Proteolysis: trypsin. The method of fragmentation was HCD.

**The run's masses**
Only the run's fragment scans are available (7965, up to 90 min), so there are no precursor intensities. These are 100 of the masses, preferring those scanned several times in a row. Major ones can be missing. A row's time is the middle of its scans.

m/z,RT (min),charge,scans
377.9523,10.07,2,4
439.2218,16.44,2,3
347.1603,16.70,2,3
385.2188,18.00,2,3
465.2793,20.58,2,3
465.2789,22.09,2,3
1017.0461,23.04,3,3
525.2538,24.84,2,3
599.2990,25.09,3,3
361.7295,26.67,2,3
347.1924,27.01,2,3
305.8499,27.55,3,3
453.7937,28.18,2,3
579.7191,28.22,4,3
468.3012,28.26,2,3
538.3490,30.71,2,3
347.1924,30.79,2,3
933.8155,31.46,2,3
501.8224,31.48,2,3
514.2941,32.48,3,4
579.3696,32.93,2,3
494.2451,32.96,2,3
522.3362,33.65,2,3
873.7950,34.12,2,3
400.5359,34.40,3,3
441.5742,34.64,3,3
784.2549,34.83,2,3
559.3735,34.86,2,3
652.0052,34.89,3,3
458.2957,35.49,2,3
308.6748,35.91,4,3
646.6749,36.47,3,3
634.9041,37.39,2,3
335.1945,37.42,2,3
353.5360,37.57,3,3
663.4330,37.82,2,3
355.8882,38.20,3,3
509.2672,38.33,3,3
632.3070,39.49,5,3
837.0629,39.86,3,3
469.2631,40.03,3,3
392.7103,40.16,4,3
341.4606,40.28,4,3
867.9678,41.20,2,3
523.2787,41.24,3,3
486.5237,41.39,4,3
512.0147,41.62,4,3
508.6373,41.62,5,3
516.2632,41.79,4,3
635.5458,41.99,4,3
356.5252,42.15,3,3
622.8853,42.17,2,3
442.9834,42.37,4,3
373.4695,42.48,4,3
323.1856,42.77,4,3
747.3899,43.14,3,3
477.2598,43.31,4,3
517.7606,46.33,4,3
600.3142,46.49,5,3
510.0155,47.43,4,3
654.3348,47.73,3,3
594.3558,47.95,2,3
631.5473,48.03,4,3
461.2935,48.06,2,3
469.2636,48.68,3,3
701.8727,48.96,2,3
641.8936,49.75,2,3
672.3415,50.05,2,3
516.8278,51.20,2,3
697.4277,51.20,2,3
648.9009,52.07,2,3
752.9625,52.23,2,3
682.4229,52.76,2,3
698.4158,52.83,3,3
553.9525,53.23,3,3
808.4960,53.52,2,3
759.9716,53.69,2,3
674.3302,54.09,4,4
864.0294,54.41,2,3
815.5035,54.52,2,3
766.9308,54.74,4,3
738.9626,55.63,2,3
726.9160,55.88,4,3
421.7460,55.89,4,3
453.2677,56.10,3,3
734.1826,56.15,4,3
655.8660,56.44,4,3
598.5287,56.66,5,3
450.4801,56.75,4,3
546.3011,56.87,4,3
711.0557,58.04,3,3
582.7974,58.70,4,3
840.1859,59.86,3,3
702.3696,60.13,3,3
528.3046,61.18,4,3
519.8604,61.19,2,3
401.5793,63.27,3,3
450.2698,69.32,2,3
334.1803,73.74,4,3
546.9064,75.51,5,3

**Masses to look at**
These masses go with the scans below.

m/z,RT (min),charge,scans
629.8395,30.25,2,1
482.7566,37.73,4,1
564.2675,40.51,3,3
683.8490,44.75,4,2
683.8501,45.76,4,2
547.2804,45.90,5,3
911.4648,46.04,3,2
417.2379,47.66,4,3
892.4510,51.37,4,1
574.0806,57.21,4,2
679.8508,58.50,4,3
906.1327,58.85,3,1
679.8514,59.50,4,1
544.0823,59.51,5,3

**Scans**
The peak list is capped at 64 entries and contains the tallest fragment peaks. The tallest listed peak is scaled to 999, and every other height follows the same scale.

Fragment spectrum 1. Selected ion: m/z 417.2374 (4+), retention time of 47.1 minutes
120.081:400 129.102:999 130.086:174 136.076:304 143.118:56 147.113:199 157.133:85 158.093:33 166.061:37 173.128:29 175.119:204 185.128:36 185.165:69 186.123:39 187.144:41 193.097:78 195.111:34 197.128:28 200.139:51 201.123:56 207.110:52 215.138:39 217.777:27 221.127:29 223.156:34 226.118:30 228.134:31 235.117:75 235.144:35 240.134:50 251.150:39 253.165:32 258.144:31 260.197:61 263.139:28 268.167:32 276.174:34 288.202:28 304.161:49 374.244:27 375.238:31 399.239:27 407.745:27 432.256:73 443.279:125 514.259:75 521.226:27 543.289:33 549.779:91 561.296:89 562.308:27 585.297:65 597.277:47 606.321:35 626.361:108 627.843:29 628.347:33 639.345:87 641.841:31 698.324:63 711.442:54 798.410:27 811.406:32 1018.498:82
Ions assigned: y1 = 147.113, y2 = 260.197, y3 = 374.244, y7^2+ = 443.279, y11^2+ = 639.345, y1-H2O = 129.102, y1-NH3 = 130.086, b3-H2O^2+ = 186.123, int. DIRE = 514.259, immonium F = 120.081, immonium Y = 136.076
Sequence: LFKGYGDIREINIK
Estimated probability: 90%
Alternatives: nothing close

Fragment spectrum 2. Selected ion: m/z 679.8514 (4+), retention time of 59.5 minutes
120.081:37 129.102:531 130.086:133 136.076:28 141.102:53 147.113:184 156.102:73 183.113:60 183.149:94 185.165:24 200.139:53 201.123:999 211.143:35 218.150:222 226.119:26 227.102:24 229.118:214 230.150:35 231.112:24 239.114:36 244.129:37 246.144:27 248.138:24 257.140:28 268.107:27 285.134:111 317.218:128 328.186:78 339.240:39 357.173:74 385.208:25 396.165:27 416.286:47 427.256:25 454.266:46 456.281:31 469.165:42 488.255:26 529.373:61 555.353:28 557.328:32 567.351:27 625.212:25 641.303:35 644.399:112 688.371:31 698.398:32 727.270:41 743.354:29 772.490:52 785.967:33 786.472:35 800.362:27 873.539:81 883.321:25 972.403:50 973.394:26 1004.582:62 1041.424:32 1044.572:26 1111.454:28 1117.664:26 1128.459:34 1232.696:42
Ions assigned: y1 = 147.113, y2 = 218.150, y3 = 317.218, y4 = 416.286, y5 = 529.373, y6 = 644.399, y7 = 772.490, y8 = 873.539, y9 = 1004.582, y10 = 1117.664, y11 = 1232.696, y12^3+ = 454.266, y14^2+ = 785.967, b2 = 229.118, b3 = 357.173, b5 = 641.303, b8 = 972.403, b14^2+ = 800.362, y1-H2O = 129.102, y1-NH3 = 130.086, y2-H2O = 200.139, b9-H2O = 1041.424, b10-H2O = 1128.459, a2 = 201.123, int. PL-CO = 183.149, int. PL = 211.143, int. TK = 230.150, int. HT = 239.114, int. KD = 244.129, int. FH-CO = 257.140, int. FH = 285.134, int. DLV = 328.186, int. PLK = 339.240, int. SSPL = 385.208, int. DLVV = 427.256, int. KDLV = 456.281, int. HTDD = 469.165, int. KDIM = 488.255, int. PLKDI = 567.351, immonium F = 120.081, y14^2+ M+1 = 786.472
Sequence: DIQFHTDDSSPLKDIMTKDLVVAK
Estimated probability: 99%
Alternatives: nothing close

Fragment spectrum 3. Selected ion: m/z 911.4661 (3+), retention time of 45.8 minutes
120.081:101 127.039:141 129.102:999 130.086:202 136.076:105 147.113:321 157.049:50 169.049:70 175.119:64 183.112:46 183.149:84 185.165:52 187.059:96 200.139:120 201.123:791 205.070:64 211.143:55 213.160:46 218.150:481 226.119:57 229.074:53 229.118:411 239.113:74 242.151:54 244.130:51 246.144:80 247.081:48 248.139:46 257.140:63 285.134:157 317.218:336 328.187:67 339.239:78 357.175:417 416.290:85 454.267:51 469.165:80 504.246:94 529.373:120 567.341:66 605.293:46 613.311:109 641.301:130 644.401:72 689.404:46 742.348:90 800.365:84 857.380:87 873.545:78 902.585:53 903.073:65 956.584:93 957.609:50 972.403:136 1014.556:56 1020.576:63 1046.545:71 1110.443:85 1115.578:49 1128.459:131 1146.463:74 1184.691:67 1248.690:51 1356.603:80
Compared with scan 2, the neutral mass is about 16.00 Da heavier. The peaks in common include that scan's b14^2+, y1, y2, y3, y4, y5, y6 and y8. Shifted by that mass: that scan's y9 to 1020.576, y11 to 1248.690.
Ions assigned: y1 = 147.113, y2 = 218.150, y3 = 317.218, y4 = 416.290, y5 = 529.373, y6 = 644.401, y8 = 873.545, y9 = 1020.576, y10^2+ = 567.341, y11 = 1248.690, y19^2+ = 1046.545, b2 = 229.118, b3 = 357.175, b4 = 504.246, b5 = 641.301, b6 = 742.348, b7 = 857.380, b8 = 972.403, b10 = 1146.463, b12 = 1356.603, b14^2+ = 800.365, y1-H2O = 129.102, y1-NH3 = 130.086, y2-H2O = 200.139, y11-CH4SO = 1184.691, b10-H2O = 1128.459, a2 = 201.123, a5 = 613.311, int. PL-CO = 183.149, int. LV-CO = 185.165, int. PL = 211.143, int. LV = 213.160, int. HT = 239.113, int. IQ = 242.151, int. KD = 244.130, int. FH-CO = 257.140, int. FH = 285.134, int. DLV = 328.187, int. PLK = 339.239, int. PLKD = 454.267, int. HTDD = 469.165, immonium F = 120.081
Sequence: DIQFHTDDSSPLKDIM(ox)TKDLVVAK
Estimated probability: 99%
Alternatives: nothing close

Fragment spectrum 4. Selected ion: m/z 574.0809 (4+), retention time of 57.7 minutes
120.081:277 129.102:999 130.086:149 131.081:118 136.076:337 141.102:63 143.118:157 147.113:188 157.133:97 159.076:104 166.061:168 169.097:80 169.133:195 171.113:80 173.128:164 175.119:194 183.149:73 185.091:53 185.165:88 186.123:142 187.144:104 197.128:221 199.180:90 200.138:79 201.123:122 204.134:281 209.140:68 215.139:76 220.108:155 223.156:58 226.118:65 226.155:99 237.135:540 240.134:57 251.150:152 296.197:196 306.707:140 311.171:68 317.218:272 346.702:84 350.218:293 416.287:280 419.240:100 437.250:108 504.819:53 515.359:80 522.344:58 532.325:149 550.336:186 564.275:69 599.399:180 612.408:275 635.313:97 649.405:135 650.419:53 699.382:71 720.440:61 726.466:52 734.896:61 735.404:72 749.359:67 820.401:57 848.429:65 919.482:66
Ions assigned: y1 = 147.113, y2 = 204.134, y3 = 317.218, y4 = 416.287, y5 = 515.359, y6 = 612.408, y6^2+ = 306.707, b2 = 237.135, b3 = 350.218, b4 = 437.250, b5 = 550.336, b6 = 649.405, b7 = 720.440, b13^2+ = 699.382, b14^2+ = 734.896, y1-H2O = 129.102, y1-NH3 = 130.086, y2-H2O = 186.123, b4-H2O = 419.240, b5-H2O = 532.325, a2 = 209.140, int. PVV = 296.197, int. VNP = 311.171, int. PSHLE = 564.275, int. PSHLEA = 635.313, b14^2+ M+1 = 735.404
Sequence: VHLSLVANPSHLEAVNPVVLGK
Estimated probability: 99%
Alternatives: nothing close

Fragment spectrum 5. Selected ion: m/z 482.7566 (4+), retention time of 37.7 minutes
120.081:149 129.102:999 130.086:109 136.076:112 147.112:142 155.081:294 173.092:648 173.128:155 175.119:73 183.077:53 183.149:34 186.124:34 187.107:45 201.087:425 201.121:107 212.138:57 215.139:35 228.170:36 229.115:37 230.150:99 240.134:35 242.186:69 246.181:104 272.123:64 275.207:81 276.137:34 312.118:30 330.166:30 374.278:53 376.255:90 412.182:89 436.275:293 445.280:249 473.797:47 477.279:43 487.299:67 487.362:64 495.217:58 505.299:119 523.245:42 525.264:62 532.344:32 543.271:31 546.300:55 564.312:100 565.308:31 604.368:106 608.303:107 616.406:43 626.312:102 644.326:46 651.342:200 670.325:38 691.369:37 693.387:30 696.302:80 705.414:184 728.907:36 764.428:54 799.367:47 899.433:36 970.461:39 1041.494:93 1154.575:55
Ions assigned: y1 = 147.112, y2 = 246.181, y3 = 374.278, y4 = 487.362, y5 = 616.406, y12^2+ = 693.387, y13^2+ = 728.907, y14^2+ = 764.428, b2 = 201.087, b3 = 272.123, y1-H2O = 129.102, y1-NH3 = 130.086, y2-H2O = 228.170, b2-H2O = 183.077, a2 = 173.092
Sequence: AEAEAANARADELELKVK
Estimated probability: 99%
Alternatives: nothing close
Probably co-isolated: EGKDLTVTVETKK, charge 3, m/z 483.27; its peaks: y2 = 275.207, y3 = 376.255, y4 = 505.299, y5 = 604.368, b6 = 644.326, y6 = 705.414

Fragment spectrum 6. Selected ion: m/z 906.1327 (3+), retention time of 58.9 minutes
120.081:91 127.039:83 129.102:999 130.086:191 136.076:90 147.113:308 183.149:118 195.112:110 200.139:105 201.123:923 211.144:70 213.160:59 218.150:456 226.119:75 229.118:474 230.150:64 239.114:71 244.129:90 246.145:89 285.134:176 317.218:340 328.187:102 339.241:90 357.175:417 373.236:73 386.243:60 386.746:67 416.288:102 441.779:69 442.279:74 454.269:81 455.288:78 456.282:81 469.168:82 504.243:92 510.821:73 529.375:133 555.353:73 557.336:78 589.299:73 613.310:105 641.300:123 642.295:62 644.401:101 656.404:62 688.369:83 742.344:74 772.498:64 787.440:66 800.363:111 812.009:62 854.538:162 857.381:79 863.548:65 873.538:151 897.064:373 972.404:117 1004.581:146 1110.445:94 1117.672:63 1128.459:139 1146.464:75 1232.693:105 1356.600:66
The same neutral mass as scan 2, at another charge. Recurring here: scan 2's y4, y5, y6, y7, y8, y9, y10 and y11.
Ions assigned: y1 = 147.113, y2 = 218.150, y3 = 317.218, y4 = 416.288, y5 = 529.375, y6 = 644.401, y7 = 772.498, y7^2+ = 386.746, y8 = 873.538, y9 = 1004.581, y10 = 1117.672, y11 = 1232.693, b2 = 229.118, b3 = 357.175, b4 = 504.243, b5 = 641.300, b6 = 742.344, b7 = 857.381, b8 = 972.404, b10 = 1146.464, b12 = 1356.600, b14^2+ = 800.363, y1-H2O = 129.102, y1-NH3 = 130.086, y2-H2O = 200.139, b10-H2O = 1128.459, a2 = 201.123, a5 = 613.310, int. PL-CO = 183.149, int. PL = 211.144, int. LV = 213.160, int. TK = 230.150, int. HT = 239.114, int. KD = 244.129, int. FH = 285.134, int. DLV = 328.187, int. PLK = 339.241, int. PLKD = 454.269, int. KDLV = 456.282, int. HTDD = 469.168, immonium F = 120.081
Sequence: DIQFHTDDSSPLKDIMTKDLVVAK
Estimated probability: 99%
Alternatives: nothing close

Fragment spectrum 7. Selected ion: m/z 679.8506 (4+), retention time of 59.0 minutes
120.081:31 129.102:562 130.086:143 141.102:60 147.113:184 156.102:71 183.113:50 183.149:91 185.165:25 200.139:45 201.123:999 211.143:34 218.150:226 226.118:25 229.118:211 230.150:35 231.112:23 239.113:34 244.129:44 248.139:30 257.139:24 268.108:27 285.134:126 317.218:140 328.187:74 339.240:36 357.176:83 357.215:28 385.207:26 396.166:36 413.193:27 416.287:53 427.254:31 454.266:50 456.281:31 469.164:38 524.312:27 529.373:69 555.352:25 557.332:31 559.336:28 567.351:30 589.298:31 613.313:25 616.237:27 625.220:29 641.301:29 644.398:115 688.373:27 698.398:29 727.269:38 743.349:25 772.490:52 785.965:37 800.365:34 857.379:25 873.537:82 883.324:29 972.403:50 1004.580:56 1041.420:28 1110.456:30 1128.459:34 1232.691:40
Same neutral mass as scan 6, at another charge and at about the same time. The peaks in common include scan 6's y3, y4, y5, y6, y7, y8, y9 and y11.
Ions assigned: y1 = 147.113, y2 = 218.150, y3 = 317.218, y4 = 416.287, y5 = 529.373, y6 = 644.398, y7 = 772.490, y8 = 873.537, y9 = 1004.580, y10^2+ = 559.336, y11 = 1232.691, y12^3+ = 454.266, y14^2+ = 785.965, y14^3+ = 524.312, b2 = 229.118, b3 = 357.176, b5 = 641.301, b7 = 857.379, b8 = 972.403, b14^2+ = 800.365, y1-H2O = 129.102, y1-NH3 = 130.086, y2-H2O = 200.139, b9-H2O = 1041.420, b10-H2O = 1128.459, a2 = 201.123, int. PL-CO = 183.149, int. PL = 211.143, int. TK = 230.150, int. HT = 239.113, int. KD = 244.129, int. FH-CO = 257.139, int. FH = 285.134, int. DLV = 328.187, int. PLK = 339.240, int. LKD = 357.215, int. SSPL = 385.207, int. QFH = 413.193, int. DLVV = 427.254, int. KDLV = 456.281, int. HTDD = 469.164, int. PLKDI = 567.351, immonium F = 120.081
Sequence: DIQFHTDDSSPLKDIMTKDLVVAK
Estimated probability: 99%
Alternatives: nothing close

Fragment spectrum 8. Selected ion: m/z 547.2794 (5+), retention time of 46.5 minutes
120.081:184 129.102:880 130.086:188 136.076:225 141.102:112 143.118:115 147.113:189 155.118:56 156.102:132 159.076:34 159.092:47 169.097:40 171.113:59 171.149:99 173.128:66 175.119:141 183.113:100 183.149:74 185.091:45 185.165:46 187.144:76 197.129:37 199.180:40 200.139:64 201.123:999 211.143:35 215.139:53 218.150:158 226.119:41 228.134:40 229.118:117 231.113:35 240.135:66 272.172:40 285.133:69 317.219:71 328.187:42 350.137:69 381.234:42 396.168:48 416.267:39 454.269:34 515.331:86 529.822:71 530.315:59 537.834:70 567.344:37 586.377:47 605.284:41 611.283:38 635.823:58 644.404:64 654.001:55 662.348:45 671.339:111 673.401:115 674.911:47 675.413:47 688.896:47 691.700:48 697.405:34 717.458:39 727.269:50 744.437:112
Same neutral mass as scan 3, in a different charge state. Shared peaks include scan 3's b2, y1, y2, y3, y6 and y10^2+.
Ions assigned: y1 = 147.113, y2 = 218.150, y3 = 317.219, y6 = 644.404, y10^2+ = 567.344, y12^2+ = 688.896, b2 = 229.118, y1-H2O = 129.102, y1-NH3 = 130.086, y2-H2O = 200.139, a2 = 201.123, int. DLV = 328.187, int. PLKD = 454.269, immonium F = 120.081
Sequence: DIQFHTDDSSPLKDIM(ox)TKDLVVAK
Estimated probability: 90%
Alternatives: nothing close

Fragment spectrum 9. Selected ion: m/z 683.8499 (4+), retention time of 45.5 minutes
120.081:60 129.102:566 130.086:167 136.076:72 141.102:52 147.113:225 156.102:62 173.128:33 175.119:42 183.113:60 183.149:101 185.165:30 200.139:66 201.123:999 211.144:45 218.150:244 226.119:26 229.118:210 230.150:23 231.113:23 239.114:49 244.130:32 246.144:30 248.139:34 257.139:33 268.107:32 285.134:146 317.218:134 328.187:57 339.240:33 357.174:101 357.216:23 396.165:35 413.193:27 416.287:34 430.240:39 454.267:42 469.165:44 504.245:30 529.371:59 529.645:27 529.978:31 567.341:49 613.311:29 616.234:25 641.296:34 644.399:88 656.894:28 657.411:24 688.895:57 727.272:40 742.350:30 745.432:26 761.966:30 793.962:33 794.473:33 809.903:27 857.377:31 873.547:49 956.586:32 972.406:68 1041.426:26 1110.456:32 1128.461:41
Same neutral mass as scan 3, at another charge and at about the same time. Recurring here: scan 3's b8, y1, y2, y3, y4, y5, y6 and y8.
Ions assigned: y1 = 147.113, y2 = 218.150, y3 = 317.218, y4 = 416.287, y5 = 529.371, y6 = 644.399, y8 = 873.547, y12^2+ = 688.895, y13^2+ = 745.432, y14^2+ = 793.962, y14^3+ = 529.645, b2 = 229.118, b3 = 357.174, b4 = 504.245, b6 = 742.350, b7 = 857.377, b8 = 972.406, y1-H2O = 129.102, y1-NH3 = 130.086, y2-H2O = 200.139, y12-CH4SO^2+ = 656.894, y14-CH4SO^2+ = 761.966, b9-H2O = 1041.426, b10-H2O = 1128.461, a2 = 201.123, int. PL-CO = 183.149, int. PL = 211.144, int. TK = 230.150, int. HT = 239.114, int. KD = 244.130, int. FH-CO = 257.139, int. FH = 285.134, int. DLV = 328.187, int. PLK = 339.240, int. QFH = 413.193, int. PLKD = 454.267, int. HTDD = 469.165, immonium F = 120.081, y14^3+ M+1 = 529.978
Sequence: DIQFHTDDSSPLKDIM(ox)TKDLVVAK
Estimated probability: 99%
Alternatives: nothing close

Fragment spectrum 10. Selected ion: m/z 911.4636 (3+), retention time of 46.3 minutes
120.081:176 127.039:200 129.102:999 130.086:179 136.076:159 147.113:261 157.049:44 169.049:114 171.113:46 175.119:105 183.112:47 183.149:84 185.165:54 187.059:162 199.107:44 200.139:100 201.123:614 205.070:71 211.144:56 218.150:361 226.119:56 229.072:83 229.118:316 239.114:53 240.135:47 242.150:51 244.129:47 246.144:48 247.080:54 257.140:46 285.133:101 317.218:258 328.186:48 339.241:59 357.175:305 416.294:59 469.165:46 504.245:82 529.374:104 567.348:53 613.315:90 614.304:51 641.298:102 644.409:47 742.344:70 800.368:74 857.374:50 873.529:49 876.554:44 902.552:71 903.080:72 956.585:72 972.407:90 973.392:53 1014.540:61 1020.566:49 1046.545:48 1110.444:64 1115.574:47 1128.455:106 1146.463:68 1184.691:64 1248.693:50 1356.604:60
Same neutral mass as scan 9, at another charge. The peaks in common include that scan's b8, y1, y2, y3, y4, y5, y6 and y8.
Ions assigned: y1 = 147.113, y2 = 218.150, y3 = 317.218, y4 = 416.294, y5 = 529.374, y6 = 644.409, y8 = 873.529, y9 = 1020.566, y11 = 1248.693, y19^2+ = 1046.545, b2 = 229.118, b3 = 357.175, b4 = 504.245, b5 = 641.298, b6 = 742.344, b7 = 857.374, b8 = 972.407, b10 = 1146.463, b12 = 1356.604, b14^2+ = 800.368, y1-H2O = 129.102, y1-NH3 = 130.086, y2-H2O = 200.139, y11-CH4SO = 1184.691, y19-CH4SO^2+ = 1014.540, b10-H2O = 1128.455, a2 = 201.123, int. VA = 171.113, int. PL-CO = 183.149, int. PL = 211.144, int. HT = 239.114, int. IQ = 242.150, int. KD = 244.129, int. FH-CO = 257.140, int. FH = 285.133, int. DLV = 328.186, int. PLK = 339.241, int. HTDD = 469.165, int. PLKDI = 567.348, immonium F = 120.081
Sequence: DIQFHTDDSSPLKDIM(ox)TKDLVVAK
Estimated probability: 99%
Alternatives: nothing close

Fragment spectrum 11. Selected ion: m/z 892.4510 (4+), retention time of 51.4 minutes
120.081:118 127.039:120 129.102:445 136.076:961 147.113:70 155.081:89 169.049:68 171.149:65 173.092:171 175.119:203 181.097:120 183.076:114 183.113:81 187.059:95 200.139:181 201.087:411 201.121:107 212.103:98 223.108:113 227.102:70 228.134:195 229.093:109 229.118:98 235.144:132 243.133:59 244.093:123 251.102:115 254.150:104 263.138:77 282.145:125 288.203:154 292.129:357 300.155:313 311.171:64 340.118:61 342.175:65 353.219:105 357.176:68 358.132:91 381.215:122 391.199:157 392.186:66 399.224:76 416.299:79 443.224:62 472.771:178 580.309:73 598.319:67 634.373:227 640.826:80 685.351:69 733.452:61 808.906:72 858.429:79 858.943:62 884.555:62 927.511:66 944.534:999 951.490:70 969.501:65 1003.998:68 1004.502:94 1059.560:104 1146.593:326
Ions assigned: y1 = 175.119, y2 = 288.203, y3 = 416.299, y5 = 634.373, y8 = 944.534, y8^2+ = 472.771, y9 = 1059.560, y10 = 1146.593, y14^2+ = 808.906, y17^2+ = 1003.998, b2 = 201.087, b3 = 300.155, b4 = 399.224, b6 = 598.319, b9 = 969.501, y3-NH3^2+ = 200.139, y8-NH3 = 927.511, b2-H2O = 183.076, b3-H2O = 282.145, b4-H2O = 381.215, b6-H2O = 580.309, b9-H2O = 951.490, b12-H2O^2+ = 640.826, a2 = 173.092, int. IS-H2O = 183.113, int. IS = 201.121, int. PN = 212.103, int. SY-CO = 223.108, int. VQ = 228.134, int. NN = 229.093, int. DL = 229.118, int. YV-CO = 235.144, int. LE = 243.133, int. QD = 244.093, int. SY = 251.102, int. YV = 263.138, int. YQ = 292.129, int. PNV = 311.171, int. NNI = 342.175, int. QDL = 357.176, int. VYQ = 391.199, int. AKQD = 443.224, immonium Y = 136.076, y17^2+ M+1 = 1004.502
Sequence: EAVVQAKQDLESYVYQVENNISDPNVSMKLR
Estimated probability: 99%
Alternatives: nothing close

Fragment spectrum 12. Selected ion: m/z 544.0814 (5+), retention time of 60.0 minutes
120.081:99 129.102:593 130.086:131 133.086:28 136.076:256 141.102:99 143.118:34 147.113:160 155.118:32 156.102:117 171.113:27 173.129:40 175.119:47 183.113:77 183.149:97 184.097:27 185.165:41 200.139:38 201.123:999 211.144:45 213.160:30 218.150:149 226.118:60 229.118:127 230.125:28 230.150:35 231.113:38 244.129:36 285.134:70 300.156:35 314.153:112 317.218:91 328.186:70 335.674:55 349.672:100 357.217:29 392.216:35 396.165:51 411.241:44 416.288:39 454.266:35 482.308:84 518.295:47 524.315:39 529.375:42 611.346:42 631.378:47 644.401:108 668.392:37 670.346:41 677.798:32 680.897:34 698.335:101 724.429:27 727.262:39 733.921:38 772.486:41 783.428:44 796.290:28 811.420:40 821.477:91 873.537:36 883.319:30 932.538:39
Same neutral mass as scan 7, in a different charge state. Shared peaks include scan 7's y3, y4, y5, y6, y7, y8, y12^3+ and y14^3+.
Ions assigned: y1 = 147.113, y2 = 218.150, y3 = 317.218, y4 = 416.288, y5 = 529.375, y6 = 644.401, y7 = 772.486, y8 = 873.537, y12^2+ = 680.897, y12^3+ = 454.266, y14^3+ = 524.315, b2 = 229.118, y1-H2O = 129.102, y1-NH3 = 130.086, y2-H2O = 200.139, a2 = 201.123, int. DLV = 328.186, immonium F = 120.081
Sequence: DIQFHTDDSSPLKDIMTKDLVVAK
Estimated probability: 90%
Alternatives: nothing close

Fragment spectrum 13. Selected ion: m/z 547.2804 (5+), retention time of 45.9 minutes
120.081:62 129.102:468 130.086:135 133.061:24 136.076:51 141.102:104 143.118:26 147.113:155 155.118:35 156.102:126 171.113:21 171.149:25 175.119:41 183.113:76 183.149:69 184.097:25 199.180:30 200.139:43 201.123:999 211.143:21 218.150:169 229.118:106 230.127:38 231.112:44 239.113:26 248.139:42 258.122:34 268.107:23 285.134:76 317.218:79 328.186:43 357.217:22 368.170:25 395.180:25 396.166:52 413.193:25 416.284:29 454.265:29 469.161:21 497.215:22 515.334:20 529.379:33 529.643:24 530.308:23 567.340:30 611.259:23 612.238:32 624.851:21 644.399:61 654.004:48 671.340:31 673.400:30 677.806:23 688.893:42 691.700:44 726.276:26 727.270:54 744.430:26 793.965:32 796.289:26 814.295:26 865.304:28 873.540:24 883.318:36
The same neutral mass as scan 10, at another charge and at about the same time. Shared peaks include scan 10's b2, y1, y2, y3, y4, y5, y6 and y8.
Ions assigned: y1 = 147.113, y2 = 218.150, y3 = 317.218, y4 = 416.284, y5 = 529.379, y6 = 644.399, y8 = 873.540, y10^2+ = 567.340, y11^2+ = 624.851, y12^2+ = 688.893, y14^2+ = 793.965, y14^3+ = 529.643, b2 = 229.118, y1-H2O = 129.102, y1-NH3 = 130.086, y2-H2O = 200.139, a2 = 201.123, int. VA-CO = 143.118, int. VA = 171.113, int. PL-CO = 183.149, int. PL = 211.143, int. HT = 239.113, int. FH = 285.134, int. DLV = 328.186, int. QFH = 413.193, int. PLKD = 454.265, immonium F = 120.081
Sequence: DIQFHTDDSSPLKDIM(ox)TKDLVVAK
Estimated probability: 99%
Alternatives: nothing close

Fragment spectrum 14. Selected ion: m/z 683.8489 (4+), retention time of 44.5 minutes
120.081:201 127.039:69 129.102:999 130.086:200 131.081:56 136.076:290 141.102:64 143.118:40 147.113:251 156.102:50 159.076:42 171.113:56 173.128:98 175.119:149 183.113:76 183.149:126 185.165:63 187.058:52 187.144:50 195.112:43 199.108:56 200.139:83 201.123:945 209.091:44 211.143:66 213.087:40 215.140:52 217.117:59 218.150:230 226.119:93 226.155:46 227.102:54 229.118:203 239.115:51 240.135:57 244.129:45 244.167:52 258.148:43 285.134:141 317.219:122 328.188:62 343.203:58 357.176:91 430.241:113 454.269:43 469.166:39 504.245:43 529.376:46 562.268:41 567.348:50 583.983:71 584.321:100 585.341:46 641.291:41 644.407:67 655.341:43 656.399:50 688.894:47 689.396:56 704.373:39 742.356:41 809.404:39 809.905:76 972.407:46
The same neutral mass as scan 13, in a different charge state. Shared peaks include scan 13's b2, y1, y2, y3, y5 and y12^2+.
Ions assigned: y1 = 147.113, y2 = 218.150, y3 = 317.219, y5 = 529.376, y12^2+ = 688.894, b2 = 229.118, b3 = 357.176, b4 = 504.245, b6 = 742.356, b8 = 972.407, y1-H2O = 129.102, y1-NH3 = 130.086, y2-H2O = 200.139, a2 = 201.123, int. DLV = 328.188, int. PLKD = 454.269, int. HTDD = 469.166, int. PLKDI = 567.348, immonium F = 120.081, y12^2+ M+1 = 689.396
Sequence: DIQFHTDDSSPLKDIM(ox)TKDLVVAK
Estimated probability: 90%
Alternatives: nothing close

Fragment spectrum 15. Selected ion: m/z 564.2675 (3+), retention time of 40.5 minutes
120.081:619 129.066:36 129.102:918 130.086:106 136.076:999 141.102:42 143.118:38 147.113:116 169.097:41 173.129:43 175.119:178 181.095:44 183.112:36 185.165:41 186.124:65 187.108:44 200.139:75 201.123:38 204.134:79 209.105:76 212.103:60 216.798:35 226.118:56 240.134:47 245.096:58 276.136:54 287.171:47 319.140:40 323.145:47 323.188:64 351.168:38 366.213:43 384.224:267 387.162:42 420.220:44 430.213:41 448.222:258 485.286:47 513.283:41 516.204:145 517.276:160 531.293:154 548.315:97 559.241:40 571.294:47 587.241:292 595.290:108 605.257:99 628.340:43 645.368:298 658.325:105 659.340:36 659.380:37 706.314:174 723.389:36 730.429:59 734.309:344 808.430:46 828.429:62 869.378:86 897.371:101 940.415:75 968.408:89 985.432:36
Ions assigned: y1 = 147.113, y2 = 204.134, y3 = 351.168, y4 = 448.222, y5 = 595.290, y6 = 723.389, b3 = 387.162, b4 = 516.204, b5 = 587.241, b6 = 734.309, b7 = 897.371, b8 = 968.408, y1-H2O = 129.102, y1-NH3 = 130.086, y2-H2O = 186.124, y2-NH3 = 187.108, y3-CH4SO = 287.171, y4-CH4SO = 384.224, y4-H2O = 430.213, y5-CH4SO = 531.293, y7-CH4SO = 730.429, a6 = 706.314, a7 = 869.378, a8 = 940.415, int. AK = 200.139, int. PM(ox) = 245.096, immonium F = 120.081, immonium Y = 136.076
Sequence: DRDEAFYAKFPM(ox)GK
Estimated probability: 99%
Alternatives: nothing close

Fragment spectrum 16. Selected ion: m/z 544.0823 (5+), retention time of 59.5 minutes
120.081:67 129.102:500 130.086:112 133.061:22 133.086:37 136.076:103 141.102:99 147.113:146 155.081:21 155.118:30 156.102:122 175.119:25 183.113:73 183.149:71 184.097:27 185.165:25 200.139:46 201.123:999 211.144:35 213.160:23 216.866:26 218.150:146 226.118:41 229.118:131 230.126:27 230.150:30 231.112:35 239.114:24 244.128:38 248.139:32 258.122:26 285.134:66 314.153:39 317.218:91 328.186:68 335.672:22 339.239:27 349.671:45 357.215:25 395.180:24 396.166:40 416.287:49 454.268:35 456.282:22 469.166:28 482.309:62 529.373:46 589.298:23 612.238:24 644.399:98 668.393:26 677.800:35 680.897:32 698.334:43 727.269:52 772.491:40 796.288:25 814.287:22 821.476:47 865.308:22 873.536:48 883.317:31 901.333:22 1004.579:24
The same neutral mass as scan 6, at another charge. Recurring here: that scan's y2, y3, y4, y5, y6, y7, y8 and y9.
Ions assigned: y1 = 147.113, y2 = 218.150, y3 = 317.218, y4 = 416.287, y5 = 529.373, y6 = 644.399, y7 = 772.491, y8 = 873.536, y9 = 1004.579, y12^2+ = 680.897, y12^3+ = 454.268, b2 = 229.118, y1-H2O = 129.102, y1-NH3 = 130.086, y2-H2O = 200.139, a2 = 201.123, int. PL-CO = 183.149, int. LV-CO = 185.165, int. PL = 211.144, int. LV = 213.160, int. TK = 230.150, int. HT = 239.114, int. KD = 244.128, int. FH = 285.134, int. DLV = 328.186, int. PLK = 339.239, int. LKD = 357.215, int. KDLV = 456.282, int. HTDD = 469.166, immonium F = 120.081
Sequence: DIQFHTDDSSPLKDIMTKDLVVAK
Estimated probability: 90%
Alternatives: nothing close

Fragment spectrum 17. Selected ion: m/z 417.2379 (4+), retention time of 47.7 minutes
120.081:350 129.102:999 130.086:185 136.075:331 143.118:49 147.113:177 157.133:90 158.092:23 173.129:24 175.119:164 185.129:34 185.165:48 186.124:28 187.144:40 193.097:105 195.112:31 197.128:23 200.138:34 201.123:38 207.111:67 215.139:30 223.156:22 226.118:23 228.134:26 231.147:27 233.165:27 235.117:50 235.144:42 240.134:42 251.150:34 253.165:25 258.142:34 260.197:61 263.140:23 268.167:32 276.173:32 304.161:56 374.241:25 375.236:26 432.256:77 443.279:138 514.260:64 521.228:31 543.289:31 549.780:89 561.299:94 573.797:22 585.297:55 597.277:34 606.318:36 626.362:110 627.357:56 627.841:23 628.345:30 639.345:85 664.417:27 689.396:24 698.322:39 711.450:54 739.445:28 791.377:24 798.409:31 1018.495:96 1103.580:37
The same precursor as scan 1. The peaks in common include that scan's y1, y2, y3, y7^2+ and y11^2+.
Ions assigned: y1 = 147.113, y2 = 260.197, y3 = 374.241, y7^2+ = 443.279, y11^2+ = 639.345, y1-H2O = 129.102, y1-NH3 = 130.086, b3-H2O^2+ = 186.124, a2 = 233.165, int. DIRE = 514.260, immonium F = 120.081, immonium Y = 136.075
Sequence: LFKGYGDIREINIK
Estimated probability: 90%
Alternatives: nothing close

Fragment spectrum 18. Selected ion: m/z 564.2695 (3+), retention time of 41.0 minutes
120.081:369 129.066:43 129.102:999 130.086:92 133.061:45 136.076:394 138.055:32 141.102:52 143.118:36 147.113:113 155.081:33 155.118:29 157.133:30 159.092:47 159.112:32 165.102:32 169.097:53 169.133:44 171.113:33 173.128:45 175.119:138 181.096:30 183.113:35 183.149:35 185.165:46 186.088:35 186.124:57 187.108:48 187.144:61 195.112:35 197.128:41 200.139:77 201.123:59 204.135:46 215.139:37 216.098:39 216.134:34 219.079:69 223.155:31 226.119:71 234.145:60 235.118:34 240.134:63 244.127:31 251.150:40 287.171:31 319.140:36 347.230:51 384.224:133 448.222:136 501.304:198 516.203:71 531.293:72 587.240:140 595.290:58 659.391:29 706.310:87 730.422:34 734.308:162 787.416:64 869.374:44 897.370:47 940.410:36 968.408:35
Same precursor as scan 15. The peaks in common include that scan's b5, b6, b7, b8, y1, y2, y4 and y5.
Ions assigned: y1 = 147.113, y2 = 204.135, y4 = 448.222, y5 = 595.290, b4 = 516.203, b5 = 587.240, b6 = 734.308, b7 = 897.370, b8 = 968.408, y1-H2O = 129.102, y1-NH3 = 130.086, y2-H2O = 186.124, y2-NH3 = 187.108, y3-CH4SO = 287.171, y4-CH4SO = 384.224, y4-NH3^2+ = 216.098, y5-CH4SO = 531.293, y6-CH4SO = 659.391, y7-CH4SO = 730.422, a6 = 706.310, a7 = 869.374, a8 = 940.410, immonium F = 120.081, immonium Y = 136.076
Sequence: DRDEAFYAKFPM(ox)GK
Estimated probability: 98%
Alternatives: nothing close

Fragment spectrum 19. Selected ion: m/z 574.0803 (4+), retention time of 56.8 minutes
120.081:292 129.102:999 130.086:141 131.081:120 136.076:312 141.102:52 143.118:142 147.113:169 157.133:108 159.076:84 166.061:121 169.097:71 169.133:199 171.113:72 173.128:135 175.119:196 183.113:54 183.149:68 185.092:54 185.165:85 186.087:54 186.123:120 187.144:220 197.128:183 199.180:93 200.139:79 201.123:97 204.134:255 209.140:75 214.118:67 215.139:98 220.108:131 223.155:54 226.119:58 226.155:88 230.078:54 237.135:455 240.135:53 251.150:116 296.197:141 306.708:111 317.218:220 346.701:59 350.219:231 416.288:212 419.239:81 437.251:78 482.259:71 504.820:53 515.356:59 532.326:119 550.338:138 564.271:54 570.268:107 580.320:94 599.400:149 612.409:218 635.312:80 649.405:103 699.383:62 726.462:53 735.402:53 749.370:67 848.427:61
The same precursor as scan 4. Recurring here: scan 4's b13^2+, y1, y2, y3, y4, y5, y6 and y6^2+.
Ions assigned: y1 = 147.113, y2 = 204.134, y3 = 317.218, y4 = 416.288, y5 = 515.356, y6 = 612.409, y6^2+ = 306.708, b2 = 237.135, b3 = 350.219, b4 = 437.251, b5 = 550.338, b6 = 649.405, b13^2+ = 699.383, y1-H2O = 129.102, y1-NH3 = 130.086, y2-H2O = 186.123, b4-H2O = 419.239, b5-H2O = 532.326, a2 = 209.140, int. PVV = 296.197, int. PSHLEA = 635.312
Sequence: VHLSLVANPSHLEAVNPVVLGK
Estimated probability: 99%
Alternatives: nothing close

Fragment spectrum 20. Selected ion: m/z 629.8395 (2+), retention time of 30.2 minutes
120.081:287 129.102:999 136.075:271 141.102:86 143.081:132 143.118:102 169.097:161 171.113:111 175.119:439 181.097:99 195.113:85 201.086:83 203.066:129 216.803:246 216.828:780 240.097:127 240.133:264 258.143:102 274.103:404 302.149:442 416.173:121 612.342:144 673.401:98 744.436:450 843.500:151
Ions assigned: y1 = 175.119, y6 = 673.401, y7 = 744.436, y8 = 843.500, b2 = 203.066, b3 = 274.103, b5 = 416.173, int. VAS-H2O = 240.133, int. VAS = 258.143
Sequence: SDAAAVASAVQLR
Estimated probability: 99%
Alternatives: nothing close

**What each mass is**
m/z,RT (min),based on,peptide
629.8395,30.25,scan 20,SDAAAVASAVQLR
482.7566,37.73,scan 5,AEAEAANARADELELKVK
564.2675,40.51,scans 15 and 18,DRDEAFYAKFPM(ox)GK
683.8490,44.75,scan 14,DIQFHTDDSSPLKDIM(ox)TKDLVVAK
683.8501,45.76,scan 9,DIQFHTDDSSPLKDIM(ox)TKDLVVAK
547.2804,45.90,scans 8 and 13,DIQFHTDDSSPLKDIM(ox)TKDLVVAK
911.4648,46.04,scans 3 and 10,DIQFHTDDSSPLKDIM(ox)TKDLVVAK
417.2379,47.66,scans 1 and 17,LFKGYGDIREINIK
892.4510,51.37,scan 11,EAVVQAKQDLESYVYQVENNISDPNVSMKLR
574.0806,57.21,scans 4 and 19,VHLSLVANPSHLEAVNPVVLGK
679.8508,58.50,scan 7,DIQFHTDDSSPLKDIMTKDLVVAK
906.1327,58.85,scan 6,DIQFHTDDSSPLKDIMTKDLVVAK
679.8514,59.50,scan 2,DIQFHTDDSSPLKDIMTKDLVVAK
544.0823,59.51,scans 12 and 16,DIQFHTDDSSPLKDIMTKDLVVAK